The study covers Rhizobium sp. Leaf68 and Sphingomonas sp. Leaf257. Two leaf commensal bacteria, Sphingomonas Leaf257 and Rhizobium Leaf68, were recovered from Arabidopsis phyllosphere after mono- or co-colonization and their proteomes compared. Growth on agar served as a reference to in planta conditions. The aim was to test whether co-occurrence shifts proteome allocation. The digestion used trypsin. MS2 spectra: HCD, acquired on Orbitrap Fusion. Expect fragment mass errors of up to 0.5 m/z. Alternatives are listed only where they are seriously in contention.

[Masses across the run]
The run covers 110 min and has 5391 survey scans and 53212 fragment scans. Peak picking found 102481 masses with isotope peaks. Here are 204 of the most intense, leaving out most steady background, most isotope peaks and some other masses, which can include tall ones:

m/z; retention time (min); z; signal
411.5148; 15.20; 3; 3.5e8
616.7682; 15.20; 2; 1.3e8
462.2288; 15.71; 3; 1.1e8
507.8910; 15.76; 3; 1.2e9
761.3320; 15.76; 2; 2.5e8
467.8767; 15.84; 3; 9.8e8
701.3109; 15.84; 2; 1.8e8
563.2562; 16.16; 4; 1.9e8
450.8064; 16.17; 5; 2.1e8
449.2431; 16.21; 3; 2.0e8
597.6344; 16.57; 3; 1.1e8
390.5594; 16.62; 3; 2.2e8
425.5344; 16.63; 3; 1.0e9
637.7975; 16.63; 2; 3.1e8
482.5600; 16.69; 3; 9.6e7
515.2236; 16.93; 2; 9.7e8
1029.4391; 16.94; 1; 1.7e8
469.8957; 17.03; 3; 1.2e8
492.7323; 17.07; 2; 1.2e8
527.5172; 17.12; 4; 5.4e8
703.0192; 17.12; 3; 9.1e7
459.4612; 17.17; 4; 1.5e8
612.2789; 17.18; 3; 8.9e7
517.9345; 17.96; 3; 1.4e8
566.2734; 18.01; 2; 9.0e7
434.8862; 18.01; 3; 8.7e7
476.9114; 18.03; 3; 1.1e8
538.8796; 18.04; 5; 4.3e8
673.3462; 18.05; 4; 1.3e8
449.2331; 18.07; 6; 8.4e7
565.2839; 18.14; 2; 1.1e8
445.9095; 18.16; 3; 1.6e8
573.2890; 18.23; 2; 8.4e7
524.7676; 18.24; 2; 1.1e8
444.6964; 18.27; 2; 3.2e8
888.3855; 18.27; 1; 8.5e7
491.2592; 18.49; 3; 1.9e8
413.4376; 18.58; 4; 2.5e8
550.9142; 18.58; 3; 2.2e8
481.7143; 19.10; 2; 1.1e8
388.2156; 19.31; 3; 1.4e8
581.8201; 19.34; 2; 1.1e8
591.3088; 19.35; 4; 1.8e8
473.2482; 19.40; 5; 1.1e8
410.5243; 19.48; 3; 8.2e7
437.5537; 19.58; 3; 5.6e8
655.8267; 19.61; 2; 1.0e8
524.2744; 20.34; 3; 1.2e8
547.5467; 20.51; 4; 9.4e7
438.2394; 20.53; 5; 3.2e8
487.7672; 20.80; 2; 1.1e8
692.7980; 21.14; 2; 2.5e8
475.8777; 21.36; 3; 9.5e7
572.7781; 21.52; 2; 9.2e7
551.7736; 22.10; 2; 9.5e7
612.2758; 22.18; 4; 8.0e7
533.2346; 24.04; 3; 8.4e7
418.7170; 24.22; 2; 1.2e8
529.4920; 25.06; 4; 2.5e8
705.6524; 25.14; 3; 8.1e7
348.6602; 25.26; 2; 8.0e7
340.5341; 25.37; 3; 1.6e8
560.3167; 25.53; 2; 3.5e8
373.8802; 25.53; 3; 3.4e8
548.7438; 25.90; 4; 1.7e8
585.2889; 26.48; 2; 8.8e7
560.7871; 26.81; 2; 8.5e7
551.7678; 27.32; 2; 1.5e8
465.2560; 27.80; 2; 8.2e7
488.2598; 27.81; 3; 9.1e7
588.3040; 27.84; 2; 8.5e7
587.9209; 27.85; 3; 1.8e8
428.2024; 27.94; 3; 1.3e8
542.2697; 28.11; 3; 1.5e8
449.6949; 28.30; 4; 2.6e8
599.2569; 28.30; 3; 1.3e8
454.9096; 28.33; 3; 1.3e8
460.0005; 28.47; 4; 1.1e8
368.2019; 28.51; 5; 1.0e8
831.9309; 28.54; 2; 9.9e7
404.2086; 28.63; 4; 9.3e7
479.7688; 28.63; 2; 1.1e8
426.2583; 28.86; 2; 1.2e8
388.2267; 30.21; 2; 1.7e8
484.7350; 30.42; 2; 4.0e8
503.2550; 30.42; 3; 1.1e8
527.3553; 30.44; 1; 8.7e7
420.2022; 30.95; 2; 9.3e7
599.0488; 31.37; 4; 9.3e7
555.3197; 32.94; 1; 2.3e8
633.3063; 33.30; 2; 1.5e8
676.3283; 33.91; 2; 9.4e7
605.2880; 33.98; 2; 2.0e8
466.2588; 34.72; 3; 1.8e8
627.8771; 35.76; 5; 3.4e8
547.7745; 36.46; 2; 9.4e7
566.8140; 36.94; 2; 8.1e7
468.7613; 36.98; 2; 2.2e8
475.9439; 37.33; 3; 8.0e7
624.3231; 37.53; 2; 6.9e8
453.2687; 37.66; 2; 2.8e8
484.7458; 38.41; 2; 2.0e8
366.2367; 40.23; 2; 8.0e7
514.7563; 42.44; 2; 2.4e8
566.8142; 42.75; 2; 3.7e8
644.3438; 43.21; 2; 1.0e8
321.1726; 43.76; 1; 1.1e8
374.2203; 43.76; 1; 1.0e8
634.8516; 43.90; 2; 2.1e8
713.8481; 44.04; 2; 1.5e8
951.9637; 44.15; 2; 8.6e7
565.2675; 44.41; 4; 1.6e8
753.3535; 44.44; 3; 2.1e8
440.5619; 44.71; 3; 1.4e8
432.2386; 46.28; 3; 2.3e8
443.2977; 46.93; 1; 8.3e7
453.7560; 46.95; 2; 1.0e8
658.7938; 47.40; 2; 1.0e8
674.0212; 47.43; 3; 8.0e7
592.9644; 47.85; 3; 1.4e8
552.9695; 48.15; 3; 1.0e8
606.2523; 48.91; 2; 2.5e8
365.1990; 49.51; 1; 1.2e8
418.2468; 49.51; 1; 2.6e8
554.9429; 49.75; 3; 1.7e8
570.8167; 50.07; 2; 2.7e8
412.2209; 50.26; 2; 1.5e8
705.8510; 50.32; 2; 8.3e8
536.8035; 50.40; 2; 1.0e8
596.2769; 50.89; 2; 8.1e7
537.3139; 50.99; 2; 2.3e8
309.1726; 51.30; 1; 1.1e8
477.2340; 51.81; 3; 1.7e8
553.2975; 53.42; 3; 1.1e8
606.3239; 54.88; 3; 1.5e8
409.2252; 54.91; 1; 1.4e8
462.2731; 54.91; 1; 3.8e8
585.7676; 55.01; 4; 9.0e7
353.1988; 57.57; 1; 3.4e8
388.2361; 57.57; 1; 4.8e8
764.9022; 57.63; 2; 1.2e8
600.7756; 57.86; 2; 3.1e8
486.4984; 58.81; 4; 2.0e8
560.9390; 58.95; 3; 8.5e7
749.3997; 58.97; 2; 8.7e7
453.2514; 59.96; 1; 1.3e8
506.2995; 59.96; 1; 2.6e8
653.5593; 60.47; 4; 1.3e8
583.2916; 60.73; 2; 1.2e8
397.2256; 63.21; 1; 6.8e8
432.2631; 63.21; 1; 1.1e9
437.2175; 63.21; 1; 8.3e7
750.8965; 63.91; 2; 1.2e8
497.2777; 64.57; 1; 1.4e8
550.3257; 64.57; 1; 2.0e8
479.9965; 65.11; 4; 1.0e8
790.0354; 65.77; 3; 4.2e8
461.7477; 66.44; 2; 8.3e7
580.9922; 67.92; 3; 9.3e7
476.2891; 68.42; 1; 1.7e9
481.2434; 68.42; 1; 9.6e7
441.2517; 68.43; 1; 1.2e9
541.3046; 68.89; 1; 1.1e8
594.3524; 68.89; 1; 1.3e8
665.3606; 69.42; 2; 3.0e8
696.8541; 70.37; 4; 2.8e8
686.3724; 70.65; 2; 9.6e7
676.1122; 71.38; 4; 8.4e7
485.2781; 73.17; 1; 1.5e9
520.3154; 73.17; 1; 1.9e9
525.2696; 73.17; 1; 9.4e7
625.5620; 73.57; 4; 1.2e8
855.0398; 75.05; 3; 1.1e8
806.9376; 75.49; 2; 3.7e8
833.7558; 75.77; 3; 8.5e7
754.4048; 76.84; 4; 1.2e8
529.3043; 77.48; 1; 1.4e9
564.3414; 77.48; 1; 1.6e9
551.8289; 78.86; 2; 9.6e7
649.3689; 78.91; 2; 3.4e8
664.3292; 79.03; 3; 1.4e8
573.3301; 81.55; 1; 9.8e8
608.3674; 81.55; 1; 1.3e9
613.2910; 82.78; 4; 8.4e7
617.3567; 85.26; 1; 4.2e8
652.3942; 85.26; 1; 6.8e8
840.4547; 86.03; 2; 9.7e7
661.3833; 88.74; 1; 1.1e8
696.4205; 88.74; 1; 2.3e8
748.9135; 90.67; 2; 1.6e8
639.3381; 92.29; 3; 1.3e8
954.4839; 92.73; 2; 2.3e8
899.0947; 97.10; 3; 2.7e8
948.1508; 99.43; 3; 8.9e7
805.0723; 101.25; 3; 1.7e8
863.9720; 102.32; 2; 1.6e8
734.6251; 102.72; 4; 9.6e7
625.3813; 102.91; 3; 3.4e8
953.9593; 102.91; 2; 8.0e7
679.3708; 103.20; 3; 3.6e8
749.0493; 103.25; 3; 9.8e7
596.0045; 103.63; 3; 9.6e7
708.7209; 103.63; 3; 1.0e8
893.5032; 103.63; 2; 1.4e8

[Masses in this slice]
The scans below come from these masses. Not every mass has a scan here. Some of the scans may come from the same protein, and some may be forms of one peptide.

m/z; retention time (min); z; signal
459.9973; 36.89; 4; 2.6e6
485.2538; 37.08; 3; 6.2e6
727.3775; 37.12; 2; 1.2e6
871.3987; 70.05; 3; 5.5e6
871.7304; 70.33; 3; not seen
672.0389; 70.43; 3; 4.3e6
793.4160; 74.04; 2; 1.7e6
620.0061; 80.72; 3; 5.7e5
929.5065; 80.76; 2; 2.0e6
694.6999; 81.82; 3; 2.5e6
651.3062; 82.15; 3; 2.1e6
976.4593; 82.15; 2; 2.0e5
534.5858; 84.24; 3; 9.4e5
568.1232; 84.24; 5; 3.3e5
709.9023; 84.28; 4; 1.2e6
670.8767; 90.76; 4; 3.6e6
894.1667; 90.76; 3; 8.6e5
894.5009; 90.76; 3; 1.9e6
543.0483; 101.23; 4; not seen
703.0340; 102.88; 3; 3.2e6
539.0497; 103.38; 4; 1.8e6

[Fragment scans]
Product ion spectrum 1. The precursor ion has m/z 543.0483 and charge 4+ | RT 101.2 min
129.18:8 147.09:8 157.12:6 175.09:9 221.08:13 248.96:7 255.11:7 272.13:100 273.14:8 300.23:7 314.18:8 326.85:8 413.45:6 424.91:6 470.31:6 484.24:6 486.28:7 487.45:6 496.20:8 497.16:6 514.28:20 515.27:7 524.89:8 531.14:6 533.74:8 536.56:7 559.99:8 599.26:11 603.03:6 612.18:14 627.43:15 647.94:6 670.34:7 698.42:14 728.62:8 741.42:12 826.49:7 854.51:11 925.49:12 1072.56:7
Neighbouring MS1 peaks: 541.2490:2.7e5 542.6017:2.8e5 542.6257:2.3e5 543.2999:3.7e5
Best match: ARGQTLAQM(+15.99)AIAWVLRDPR (confidence 99%)
Protein: L-glyceraldehyde 3-phosphate reductase (mgrA, A0ABU5LP78, Sphingomonas sanguinis)
Marked peaks:
175.09 → y1
272.13 → y2
599.26 → y10 2+
514.28 → b5
627.43 → b6
314.18 → b6 2+
698.42 → b7
826.49 → b8
157.12 → y1-H2O
255.11 → y2-NH3
496.20 → b5-H2O
486.28 → a5
515.27 → b5 iso1

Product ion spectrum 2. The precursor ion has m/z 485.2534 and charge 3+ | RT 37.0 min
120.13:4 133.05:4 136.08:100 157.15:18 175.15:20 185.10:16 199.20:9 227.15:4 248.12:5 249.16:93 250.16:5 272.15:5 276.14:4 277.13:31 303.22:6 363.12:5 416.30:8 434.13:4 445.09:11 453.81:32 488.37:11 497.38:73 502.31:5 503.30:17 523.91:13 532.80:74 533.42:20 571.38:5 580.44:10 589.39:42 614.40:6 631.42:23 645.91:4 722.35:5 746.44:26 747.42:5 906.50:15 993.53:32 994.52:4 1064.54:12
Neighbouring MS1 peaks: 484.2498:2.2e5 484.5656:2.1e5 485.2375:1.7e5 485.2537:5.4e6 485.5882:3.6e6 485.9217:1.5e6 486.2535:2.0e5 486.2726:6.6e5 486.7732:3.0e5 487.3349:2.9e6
Best match: YLIASC(+57.02)DQSLKR (confidence 99%)
Protein: L-glyceraldehyde 3-phosphate reductase (mgrA, A0ABU5LP78, Sphingomonas sanguinis)
Marked peaks:
175.15 → y1
303.22 → y2
416.30 → y3
503.30 → y4
631.42 → y5
746.44 → y6
906.50 → y7
453.81 → y7 2+
993.53 → y8
497.38 → y8 2+
1064.54 → y9
532.80 → y9 2+
589.39 → y10 2+
645.91 → y11 2+
277.13 → b2
157.15 → y1-H2O
614.40 → y5-NH3
488.37 → y8-H2O 2+
523.91 → y9-H2O 2+
580.44 → y10-H2O 2+
249.16 → a2
445.09 → y7-H2O 2+ or y7-NH3 2+
136.08 → immonium Y
747.42 → y6 iso1
994.52 → y8 iso1

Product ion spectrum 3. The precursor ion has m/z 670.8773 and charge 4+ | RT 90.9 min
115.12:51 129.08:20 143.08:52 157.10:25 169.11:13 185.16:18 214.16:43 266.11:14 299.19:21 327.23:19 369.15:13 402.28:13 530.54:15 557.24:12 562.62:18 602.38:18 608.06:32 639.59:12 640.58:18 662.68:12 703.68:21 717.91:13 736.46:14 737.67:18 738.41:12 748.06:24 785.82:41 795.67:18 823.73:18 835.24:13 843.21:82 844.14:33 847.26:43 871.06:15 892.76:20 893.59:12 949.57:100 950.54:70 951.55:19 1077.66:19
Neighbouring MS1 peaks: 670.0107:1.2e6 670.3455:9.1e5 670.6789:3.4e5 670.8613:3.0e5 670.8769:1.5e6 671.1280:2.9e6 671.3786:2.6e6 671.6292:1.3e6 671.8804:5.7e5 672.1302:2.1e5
Best match: AAAILAEEKVPLFIHQPSYSILNR (confidence 99%)
Protein: L-glyceraldehyde 3-phosphate reductase (mgrA, A0ABU5LP78, Sphingomonas sanguinis)
Marked peaks:
402.28 → y3
602.38 → y5
949.57 → y8
1077.66 → y9
608.06 → y10 2+
843.21 → y14 2+
562.62 → y14 3+
892.76 → y15 2+
748.06 → y19 3+
785.82 → y20 3+
847.26 → y22 3+
143.08 → b2
214.16 → b3
327.23 → b4
639.59 → b18 3+
157.10 → y1-H2O
115.12 → a2
950.54 → y8 iso1

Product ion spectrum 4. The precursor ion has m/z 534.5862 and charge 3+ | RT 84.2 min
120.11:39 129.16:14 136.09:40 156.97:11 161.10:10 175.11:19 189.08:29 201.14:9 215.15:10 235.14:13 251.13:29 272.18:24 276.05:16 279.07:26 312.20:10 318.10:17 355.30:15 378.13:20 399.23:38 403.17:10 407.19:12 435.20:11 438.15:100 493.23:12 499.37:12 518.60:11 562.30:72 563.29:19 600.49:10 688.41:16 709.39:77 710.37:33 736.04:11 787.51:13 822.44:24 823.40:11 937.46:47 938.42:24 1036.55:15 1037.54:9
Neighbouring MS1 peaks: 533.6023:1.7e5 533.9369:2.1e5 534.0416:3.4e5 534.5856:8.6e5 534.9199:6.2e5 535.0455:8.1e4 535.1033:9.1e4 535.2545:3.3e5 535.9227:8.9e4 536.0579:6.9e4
Best match: MGVDYVDIFYSHR (confidence 99%)
Protein: L-glyceraldehyde 3-phosphate reductase (mgrA, A0ABU5LP78, Sphingomonas sanguinis)
Marked peaks:
175.11 → y1
312.20 → y2
399.23 → y3
562.30 → y4
709.39 → y5
355.30 → y5 2+
822.44 → y6
937.46 → y7
1036.55 → y8
518.60 → y8 2+
600.49 → y9 2+
736.04 → y12 2+
189.08 → b2
403.17 → b4
438.15 → b8-H2O 2+
161.10 → a2
120.11 → immonium F
136.09 → immonium Y
563.29 → y4 iso1
710.37 → y5 iso1
823.40 → y6 iso1
938.42 → y7 iso1
1037.54 → y8 iso1

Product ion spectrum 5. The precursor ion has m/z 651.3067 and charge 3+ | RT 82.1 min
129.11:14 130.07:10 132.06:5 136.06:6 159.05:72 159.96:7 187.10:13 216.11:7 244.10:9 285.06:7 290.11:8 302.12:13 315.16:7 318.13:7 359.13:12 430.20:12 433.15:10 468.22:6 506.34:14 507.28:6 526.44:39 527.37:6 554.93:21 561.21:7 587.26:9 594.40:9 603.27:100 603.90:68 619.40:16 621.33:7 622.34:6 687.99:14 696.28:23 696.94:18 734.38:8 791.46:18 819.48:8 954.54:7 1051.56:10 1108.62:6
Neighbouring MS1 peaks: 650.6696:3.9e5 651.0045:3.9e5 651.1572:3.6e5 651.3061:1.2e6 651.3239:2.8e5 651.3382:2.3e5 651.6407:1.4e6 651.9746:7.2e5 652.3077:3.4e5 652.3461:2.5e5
Best match: AGWDMWPGPYGDIGSSKK (confidence 99%)
Protein: L-glyceraldehyde 3-phosphate reductase (mgrA, A0ABU5LP78, Sphingomonas sanguinis)
Marked peaks:
506.34 → y5
619.40 → y6
734.38 → y7
791.46 → y8
954.54 → y9
1051.56 → y10
526.44 → y10 2+
1108.62 → y11
554.93 → y11 2+
603.27 → y12 2+
696.28 → y13 2+
819.48 → y15 2+
129.11 → b2
315.16 → b3
430.20 → b4
561.21 → b5
594.40 → y12-H2O 2+
136.06 → immonium Y
159.05 → immonium W
507.28 → y5 iso1

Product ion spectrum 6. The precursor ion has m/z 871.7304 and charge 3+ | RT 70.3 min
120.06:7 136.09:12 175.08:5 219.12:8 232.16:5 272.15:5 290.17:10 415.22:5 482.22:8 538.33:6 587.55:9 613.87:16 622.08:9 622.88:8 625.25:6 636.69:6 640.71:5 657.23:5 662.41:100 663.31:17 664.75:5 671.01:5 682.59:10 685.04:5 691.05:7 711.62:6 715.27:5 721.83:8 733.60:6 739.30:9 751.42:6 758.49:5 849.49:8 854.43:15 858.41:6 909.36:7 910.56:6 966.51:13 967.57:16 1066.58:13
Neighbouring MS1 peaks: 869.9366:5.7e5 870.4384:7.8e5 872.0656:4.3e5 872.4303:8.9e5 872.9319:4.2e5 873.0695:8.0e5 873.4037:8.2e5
Best match: GVTHFDLANNYGPPYGSAEENFGR as its M+1 isotope (confidence 65%); alternatively GVTHFDLAN(+0.98)NYGPPYGSAEENFGR (confidence 10%); alternatively GVTHFDLANN(+0.98)YGPPYGSAEENFGR (confidence 10%)
Either deamidation, or the instrument picked a heavier isotope.
Protein: L-glyceraldehyde 3-phosphate reductase (mgrA, A0ABU5LP78, Sphingomonas sanguinis)
Marked peaks for the first candidate:
175.08 → y1
232.16 → y2
622.08 → y5
751.42 → y6
909.36 → y8
966.51 → y9
613.87 → y11 2+
662.41 → y12 2+
691.05 → y13 2+
657.23 → b6
120.06 → immonium F
136.09 → immonium Y

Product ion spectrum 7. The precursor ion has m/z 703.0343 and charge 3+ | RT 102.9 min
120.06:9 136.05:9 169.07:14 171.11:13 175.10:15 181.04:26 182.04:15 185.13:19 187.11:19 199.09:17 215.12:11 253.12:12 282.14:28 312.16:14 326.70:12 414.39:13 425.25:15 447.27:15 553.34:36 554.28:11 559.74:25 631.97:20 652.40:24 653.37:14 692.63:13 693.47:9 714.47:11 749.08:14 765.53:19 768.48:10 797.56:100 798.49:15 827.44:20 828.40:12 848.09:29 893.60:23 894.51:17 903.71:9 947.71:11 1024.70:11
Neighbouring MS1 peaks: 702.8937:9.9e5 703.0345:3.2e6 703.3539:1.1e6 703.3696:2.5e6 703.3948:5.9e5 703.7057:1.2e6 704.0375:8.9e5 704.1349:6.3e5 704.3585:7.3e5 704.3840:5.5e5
Best match: VDPTTPLEETMGALVQLHR (confidence 99%)
Protein: L-glyceraldehyde 3-phosphate reductase (mgrA, A0ABU5LP78, Sphingomonas sanguinis)
Marked peaks:
175.10 → y1
425.25 → y3
553.34 → y4
652.40 → y5
326.70 → y5 2+
765.53 → y6
893.60 → y8
447.27 → y8 2+
1024.70 → y9
692.63 → y12 2+
749.08 → y13 2+
797.56 → y14 2+
848.09 → y15 2+
631.97 → y17 3+
215.12 → b2
187.11 → a2
312.16 → y2 or b3
554.28 → y4 iso1
653.37 → y5 iso1
894.51 → y8 iso1

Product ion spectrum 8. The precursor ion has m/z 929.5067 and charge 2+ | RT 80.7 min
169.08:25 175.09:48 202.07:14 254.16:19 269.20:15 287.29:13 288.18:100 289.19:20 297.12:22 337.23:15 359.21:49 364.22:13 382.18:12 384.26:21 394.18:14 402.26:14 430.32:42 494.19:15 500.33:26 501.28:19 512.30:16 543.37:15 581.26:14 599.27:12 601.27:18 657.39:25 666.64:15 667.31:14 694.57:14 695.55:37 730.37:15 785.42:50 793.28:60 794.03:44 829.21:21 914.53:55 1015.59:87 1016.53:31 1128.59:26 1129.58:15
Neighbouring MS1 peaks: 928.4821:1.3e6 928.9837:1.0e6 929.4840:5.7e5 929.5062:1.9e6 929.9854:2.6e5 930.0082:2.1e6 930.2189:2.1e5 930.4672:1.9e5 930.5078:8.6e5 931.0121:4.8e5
Best match: GGSLSQSLLTEQNLAAIR (confidence 99%)
Protein: L-glyceraldehyde 3-phosphate reductase (mgrA, A0ABU5LP78, Sphingomonas sanguinis)
Marked peaks:
175.09 → y1
288.18 → y2
359.21 → y3
430.32 → y4
543.37 → y5
657.39 → y6
785.42 → y7
914.53 → y8
1015.59 → y9
1128.59 → y10
829.21 → y15 2+
202.07 → b3
402.26 → b5
730.37 → b8
297.12 → b4-H2O
384.26 → b5-H2O
512.30 → b6-H2O
599.27 → b7-H2O
1016.53 → y9 iso1
1129.58 → y10 iso1

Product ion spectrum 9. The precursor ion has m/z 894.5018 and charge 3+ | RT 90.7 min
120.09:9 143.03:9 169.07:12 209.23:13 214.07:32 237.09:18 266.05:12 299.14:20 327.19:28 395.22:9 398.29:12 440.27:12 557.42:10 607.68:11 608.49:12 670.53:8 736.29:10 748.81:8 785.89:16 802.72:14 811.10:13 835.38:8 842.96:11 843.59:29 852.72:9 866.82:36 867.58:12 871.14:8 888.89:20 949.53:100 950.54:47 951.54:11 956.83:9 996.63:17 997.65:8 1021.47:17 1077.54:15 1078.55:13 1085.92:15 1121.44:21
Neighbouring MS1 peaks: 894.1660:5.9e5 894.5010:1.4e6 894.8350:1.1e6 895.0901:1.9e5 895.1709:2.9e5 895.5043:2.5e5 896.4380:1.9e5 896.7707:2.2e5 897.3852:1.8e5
Best match: AAAILAEEKVPLFIHQPSYSILNR as its M+1 isotope (confidence 98%)
Protein: L-glyceraldehyde 3-phosphate reductase (mgrA, A0ABU5LP78, Sphingomonas sanguinis)
Marked peaks:
949.53 → y8
1077.54 → y9
842.96 → y14 2+
956.83 → y16 2+
1021.47 → y17 2+
1085.92 → y18 2+
1121.44 → y19 2+
143.03 → b2
214.07 → b3
327.19 → b4
440.27 → b5
996.63 → b10
802.72 → b15 2+
866.82 → b16 2+
835.38 → y7-NH3
120.09 → immonium F
950.54 → y8 iso1
997.65 → b10 iso1

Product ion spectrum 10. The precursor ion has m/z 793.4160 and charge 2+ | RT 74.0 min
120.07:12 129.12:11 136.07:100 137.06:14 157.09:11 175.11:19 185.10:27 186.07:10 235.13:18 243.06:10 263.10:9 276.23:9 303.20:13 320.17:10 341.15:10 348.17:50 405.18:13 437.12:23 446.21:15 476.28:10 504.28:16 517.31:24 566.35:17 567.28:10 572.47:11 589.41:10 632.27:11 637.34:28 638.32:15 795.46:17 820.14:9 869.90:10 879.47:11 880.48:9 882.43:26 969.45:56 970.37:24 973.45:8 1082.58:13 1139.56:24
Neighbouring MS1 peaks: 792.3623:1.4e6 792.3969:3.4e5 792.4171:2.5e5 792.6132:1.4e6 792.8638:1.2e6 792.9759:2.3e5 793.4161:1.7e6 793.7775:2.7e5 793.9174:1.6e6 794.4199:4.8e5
Best match: ALYVGISSYDAGLTR (confidence 99%)
Protein: L-glyceraldehyde 3-phosphate reductase (mgrA, A0ABU5LP78, Sphingomonas sanguinis)
Marked peaks:
175.11 → y1
276.23 → y2
446.21 → y4
517.31 → y5
632.27 → y6
795.46 → y7
882.43 → y8
969.45 → y9
1082.58 → y10
1139.56 → y11
185.10 → b2
348.17 → b3
504.28 → b5
320.17 → a3
476.28 → a5
589.41 → a6
157.09 → a2 or y1-H2O
136.07 → immonium Y
970.37 → y9 iso1

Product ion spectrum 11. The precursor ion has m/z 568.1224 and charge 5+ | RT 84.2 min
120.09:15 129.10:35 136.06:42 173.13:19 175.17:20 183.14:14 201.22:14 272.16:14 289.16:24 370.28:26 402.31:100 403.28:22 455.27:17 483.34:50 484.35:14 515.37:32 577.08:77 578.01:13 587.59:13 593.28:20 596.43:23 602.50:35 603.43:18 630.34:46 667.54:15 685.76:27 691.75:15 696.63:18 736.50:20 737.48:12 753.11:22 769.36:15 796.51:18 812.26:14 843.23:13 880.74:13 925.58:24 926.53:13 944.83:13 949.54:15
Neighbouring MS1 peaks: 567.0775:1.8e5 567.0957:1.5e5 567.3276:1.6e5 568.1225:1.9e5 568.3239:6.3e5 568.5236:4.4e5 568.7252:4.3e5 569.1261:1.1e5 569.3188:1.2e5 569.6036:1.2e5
Against scan 3, the neutral mass is about 156.10 Da heavier. The peaks in common include scan 3's y3, y5, y8 and y14 2+. Moved by the same mass, divided by the ion's charge: scan 3's b3 to 370.28 (b4 here), b4 to 483.34 (b5 here), b18 3+ to 691.75 (b19 3+ here).
Best match: RAAAILAEEKVPLFIHQPSYSILNR (confidence 99%)
Protein: L-glyceraldehyde 3-phosphate reductase (mgrA, A0ABU5LP78, Sphingomonas sanguinis)
Marked peaks:
175.17 → y1
289.16 → y2
402.31 → y3
515.37 → y4
602.50 → y5
949.54 → y8
843.23 → y14 2+
370.28 → b4
483.34 → b5
596.43 → b6
667.54 → b7
796.51 → b8
925.58 → b9
577.08 → b11 2+
812.26 → b15 2+
880.74 → b16 2+
587.59 → b16 3+
944.83 → b17 2+
630.34 → b17 3+
691.75 → b19 3+
272.16 → y2-NH3
129.10 → a1
455.27 → b13 3+ or a5
120.09 → immonium F
136.06 → immonium Y
403.28 → y3 iso1
484.35 → b5 iso1
603.43 → y5 iso1
926.53 → b9 iso1

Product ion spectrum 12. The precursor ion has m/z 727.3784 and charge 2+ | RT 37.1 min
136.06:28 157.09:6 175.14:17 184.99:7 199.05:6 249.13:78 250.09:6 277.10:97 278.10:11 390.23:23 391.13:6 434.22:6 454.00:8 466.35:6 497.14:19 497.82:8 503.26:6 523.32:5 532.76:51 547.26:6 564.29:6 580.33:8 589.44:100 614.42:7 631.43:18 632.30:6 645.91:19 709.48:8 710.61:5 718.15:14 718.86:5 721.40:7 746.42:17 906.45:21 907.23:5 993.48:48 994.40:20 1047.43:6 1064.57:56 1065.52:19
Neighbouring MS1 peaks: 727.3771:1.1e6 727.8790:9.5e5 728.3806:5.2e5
The same neutral mass as scan 2, at another charge and at about the same time. Shared peaks include scan 2's y7, y7 2+, y8, y8 2+, y9, y9 2+, y10 2+ and y11 2+.
Best match: YLIASC(+57.02)DQSLKR (confidence 99%)
Protein: L-glyceraldehyde 3-phosphate reductase (mgrA, A0ABU5LP78, Sphingomonas sanguinis)
Marked peaks:
175.14 → y1
503.26 → y4
631.43 → y5
746.42 → y6
906.45 → y7
454.00 → y7 2+
993.48 → y8
497.14 → y8 2+
1064.57 → y9
532.76 → y9 2+
589.44 → y10 2+
645.91 → y11 2+
277.10 → b2
390.23 → b3
157.09 → y1-H2O
614.42 → y5-NH3
1047.43 → y9-NH3
580.33 → y10-H2O 2+
249.13 → a2
718.15 → p-H2O 2+
391.13 → b3 iso1
632.30 → y5 iso1
994.40 → y8 iso1
1065.52 → y9 iso1

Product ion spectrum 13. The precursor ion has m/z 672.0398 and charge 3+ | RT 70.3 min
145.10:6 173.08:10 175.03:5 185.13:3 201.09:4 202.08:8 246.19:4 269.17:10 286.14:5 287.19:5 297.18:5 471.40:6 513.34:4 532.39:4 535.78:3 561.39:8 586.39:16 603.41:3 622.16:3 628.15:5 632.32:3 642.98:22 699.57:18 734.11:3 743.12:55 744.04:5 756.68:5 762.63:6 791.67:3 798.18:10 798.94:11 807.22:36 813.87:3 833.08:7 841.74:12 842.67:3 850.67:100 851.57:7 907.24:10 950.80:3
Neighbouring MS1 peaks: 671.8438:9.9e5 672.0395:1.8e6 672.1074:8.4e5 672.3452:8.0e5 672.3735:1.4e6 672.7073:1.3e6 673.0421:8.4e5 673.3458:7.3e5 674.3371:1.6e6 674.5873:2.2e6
Against scan 8, the neutral mass is about 156.10 Da heavier. The peaks in common include scan 8's b3 and y1. Shifted by that mass, divided by the ion's charge: that scan's y4 to 586.39 (y5 here), y15 2+ to 907.24 (y16 2+ here).
Best match: GGSLSQSLLTEQNLAAIRR (confidence 99%)
Protein: L-glyceraldehyde 3-phosphate reductase (mgrA, A0ABU5LP78, Sphingomonas sanguinis)
Marked peaks:
175.03 → y1
586.39 → y5
471.40 → y8 2+
535.78 → y9 2+
642.98 → y11 2+
743.12 → y13 2+
807.22 → y14 2+
850.67 → y15 2+
907.24 → y16 2+
950.80 → y17 2+
202.08 → b3
798.18 → y14-H2O 2+
297.18 → b4-H2O
287.19 → a4
699.57 → y6 or y12 2+

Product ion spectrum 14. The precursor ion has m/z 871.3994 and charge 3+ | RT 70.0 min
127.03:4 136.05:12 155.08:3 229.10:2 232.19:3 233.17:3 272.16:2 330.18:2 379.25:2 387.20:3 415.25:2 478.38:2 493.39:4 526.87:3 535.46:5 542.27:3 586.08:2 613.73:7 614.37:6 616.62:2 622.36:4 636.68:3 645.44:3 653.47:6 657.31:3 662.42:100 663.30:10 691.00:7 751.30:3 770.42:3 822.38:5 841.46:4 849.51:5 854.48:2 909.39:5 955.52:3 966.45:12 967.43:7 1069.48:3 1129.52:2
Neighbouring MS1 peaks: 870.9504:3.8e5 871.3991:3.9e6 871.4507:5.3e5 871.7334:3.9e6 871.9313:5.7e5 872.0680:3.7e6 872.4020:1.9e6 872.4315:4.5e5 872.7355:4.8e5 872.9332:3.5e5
Best match: GVTHFDLANNYGPPYGSAEENFGR (confidence 99%)
Protein: L-glyceraldehyde 3-phosphate reductase (mgrA, A0ABU5LP78, Sphingomonas sanguinis)
Marked peaks:
232.19 → y2
379.25 → y3
493.39 → y4
622.36 → y5
751.30 → y6
822.38 → y7
909.39 → y8
966.45 → y9
1129.52 → y10
662.42 → y12 2+
691.00 → y13 2+
542.27 → b5
657.31 → b6
770.42 → b7
841.46 → b8
955.52 → b9
478.38 → b9 2+
1069.48 → b10
535.46 → b10 2+
645.44 → b12 2+
653.47 → y12-H2O 2+
136.05 → immonium Y
967.43 → y9 iso1

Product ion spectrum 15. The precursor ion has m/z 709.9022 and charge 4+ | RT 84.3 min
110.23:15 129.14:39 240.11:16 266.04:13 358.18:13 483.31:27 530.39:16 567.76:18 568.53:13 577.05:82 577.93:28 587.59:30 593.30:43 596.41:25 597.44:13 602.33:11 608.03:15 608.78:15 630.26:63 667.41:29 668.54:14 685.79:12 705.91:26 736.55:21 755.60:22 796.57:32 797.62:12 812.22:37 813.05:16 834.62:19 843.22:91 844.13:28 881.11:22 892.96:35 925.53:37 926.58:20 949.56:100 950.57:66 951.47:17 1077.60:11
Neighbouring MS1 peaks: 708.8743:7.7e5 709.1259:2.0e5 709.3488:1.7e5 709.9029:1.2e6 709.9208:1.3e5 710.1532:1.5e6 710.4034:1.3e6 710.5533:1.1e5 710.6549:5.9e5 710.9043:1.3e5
Same neutral mass as scan 11, in a different charge state and at about the same time. Recurring here: that scan's b9, b11 2+, b15 2+, b16 3+, b17 3+, y5, y8 and y14 2+.
Best match: RAAAILAEEKVPLFIHQPSYSILNR (confidence 99%)
Protein: L-glyceraldehyde 3-phosphate reductase (mgrA, A0ABU5LP78, Sphingomonas sanguinis)
Marked peaks:
602.33 → y5
949.56 → y8
1077.60 → y9
608.03 → y10 2+
843.22 → y14 2+
892.96 → y15 2+
483.31 → b5
596.41 → b6
667.41 → b7
796.57 → b8
925.53 → b9
577.05 → b11 2+
755.60 → b14 2+
812.22 → b15 2+
587.59 → b16 3+
630.26 → b17 3+
129.14 → a1
110.23 → immonium H
597.44 → b6 iso1
668.54 → b7 iso1
797.62 → b8 iso1
926.58 → b9 iso1
950.57 → y8 iso1

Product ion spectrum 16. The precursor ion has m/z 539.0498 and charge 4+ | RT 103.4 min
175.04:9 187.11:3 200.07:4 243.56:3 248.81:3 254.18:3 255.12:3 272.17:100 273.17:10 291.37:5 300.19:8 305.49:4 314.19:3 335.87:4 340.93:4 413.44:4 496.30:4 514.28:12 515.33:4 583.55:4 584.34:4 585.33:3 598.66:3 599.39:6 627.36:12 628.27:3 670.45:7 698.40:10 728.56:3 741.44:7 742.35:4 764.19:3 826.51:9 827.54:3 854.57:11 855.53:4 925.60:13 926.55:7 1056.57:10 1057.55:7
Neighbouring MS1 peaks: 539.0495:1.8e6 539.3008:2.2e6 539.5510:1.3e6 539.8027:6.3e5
Relative to scan 1, this peptide measures about 15.99 Da lighter. The peaks in common include that scan's b5, b6, b6 2+, b7, b8, y1 and y2.
Best match: ARGQTLAQMAIAWVLRDPR (confidence 90%)
Protein: L-glyceraldehyde 3-phosphate reductase (mgrA, A0ABU5LP78, Sphingomonas sanguinis)
Marked peaks:
175.04 → y1
272.17 → y2
728.56 → y12 2+
764.19 → y13 2+
514.28 → b5
627.36 → b6
314.19 → b6 2+
698.40 → b7
826.51 → b8
254.18 → y2-H2O
255.12 → y2-NH3
496.30 → b5-H2O
200.07 → a2
670.45 → a7
515.33 → b5 iso1
628.27 → b6 iso1
827.54 → b8 iso1

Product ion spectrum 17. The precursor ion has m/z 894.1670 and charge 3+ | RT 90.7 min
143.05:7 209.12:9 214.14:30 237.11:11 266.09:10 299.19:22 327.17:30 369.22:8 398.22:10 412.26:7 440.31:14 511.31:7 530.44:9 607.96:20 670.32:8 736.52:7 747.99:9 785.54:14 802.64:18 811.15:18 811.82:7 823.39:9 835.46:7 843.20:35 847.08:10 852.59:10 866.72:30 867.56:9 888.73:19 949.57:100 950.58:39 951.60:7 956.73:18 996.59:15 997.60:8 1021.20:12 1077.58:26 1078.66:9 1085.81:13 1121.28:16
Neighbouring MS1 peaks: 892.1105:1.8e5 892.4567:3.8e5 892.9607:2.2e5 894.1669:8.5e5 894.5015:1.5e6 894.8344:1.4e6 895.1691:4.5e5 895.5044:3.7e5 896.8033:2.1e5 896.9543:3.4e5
The same neutral mass as scan 3, at another charge and at about the same time. Shared peaks include that scan's b3, b4, y8, y9, y10 2+, y14 2+, y19 3+ and y22 3+.
Best match: AAAILAEEKVPLFIHQPSYSILNR (confidence 99%)
Protein: L-glyceraldehyde 3-phosphate reductase (mgrA, A0ABU5LP78, Sphingomonas sanguinis)
Marked peaks:
852.59 → y7
949.57 → y8
1077.58 → y9
607.96 → y10 2+
843.20 → y14 2+
956.73 → y16 2+
1021.20 → y17 2+
1085.81 → y18 2+
1121.28 → y19 2+
747.99 → y19 3+
823.39 → y21 3+
847.08 → y22 3+
143.05 → b2
214.14 → b3
327.17 → b4
440.31 → b5
511.31 → b6
996.59 → b10
802.64 → b15 2+
866.72 → b16 2+
835.46 → y7-NH3
299.19 → a4
412.26 → a5
785.54 → y13-H2O 2+ or y20 3+
950.58 → y8 iso1
997.60 → b10 iso1
1078.66 → y9 iso1

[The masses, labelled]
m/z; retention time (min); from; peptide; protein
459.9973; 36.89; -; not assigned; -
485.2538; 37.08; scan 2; YLIASC(+57.02)DQSLKR; mgrA
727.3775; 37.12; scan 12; YLIASC(+57.02)DQSLKR; mgrA
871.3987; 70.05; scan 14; GVTHFDLANNYGPPYGSAEENFGR; mgrA
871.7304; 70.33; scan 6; GVTHFDLANNYGPPYGSAEENFGR as its M+1 isotope (uncertain); mgrA
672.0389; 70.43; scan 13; GGSLSQSLLTEQNLAAIRR; mgrA
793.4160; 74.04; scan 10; ALYVGISSYDAGLTR; mgrA
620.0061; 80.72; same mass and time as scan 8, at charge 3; GGSLSQSLLTEQNLAAIR; mgrA
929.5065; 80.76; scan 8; GGSLSQSLLTEQNLAAIR; mgrA
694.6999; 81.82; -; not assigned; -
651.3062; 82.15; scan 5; AGWDMWPGPYGDIGSSKK; mgrA
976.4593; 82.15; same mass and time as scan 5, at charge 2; AGWDMWPGPYGDIGSSKK; mgrA
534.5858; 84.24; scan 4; MGVDYVDIFYSHR; mgrA
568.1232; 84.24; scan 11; RAAAILAEEKVPLFIHQPSYSILNR; mgrA
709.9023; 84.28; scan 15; RAAAILAEEKVPLFIHQPSYSILNR; mgrA
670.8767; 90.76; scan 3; AAAILAEEKVPLFIHQPSYSILNR; mgrA
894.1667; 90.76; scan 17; AAAILAEEKVPLFIHQPSYSILNR; mgrA
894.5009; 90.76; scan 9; AAAILAEEKVPLFIHQPSYSILNR as its M+1 isotope; mgrA
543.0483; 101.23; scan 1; ARGQTLAQM(+15.99)AIAWVLRDPR; mgrA
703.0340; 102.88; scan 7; VDPTTPLEETMGALVQLHR; mgrA
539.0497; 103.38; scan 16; ARGQTLAQMAIAWVLRDPR; mgrA

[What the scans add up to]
- Scans 1, 2, 3, 4, 5, 6, 7, 8, 9, 10, 11, 12, 13, 14, 15, 16 and 17: 11 peptides of L-glyceraldehyde 3-phosphate reductase (mgrA, A0ABU5LP78, Sphingomonas sanguinis). These scans cover residues 61-84, 103-164, 168-207, 252-270 and 277-295 of its 358 residues.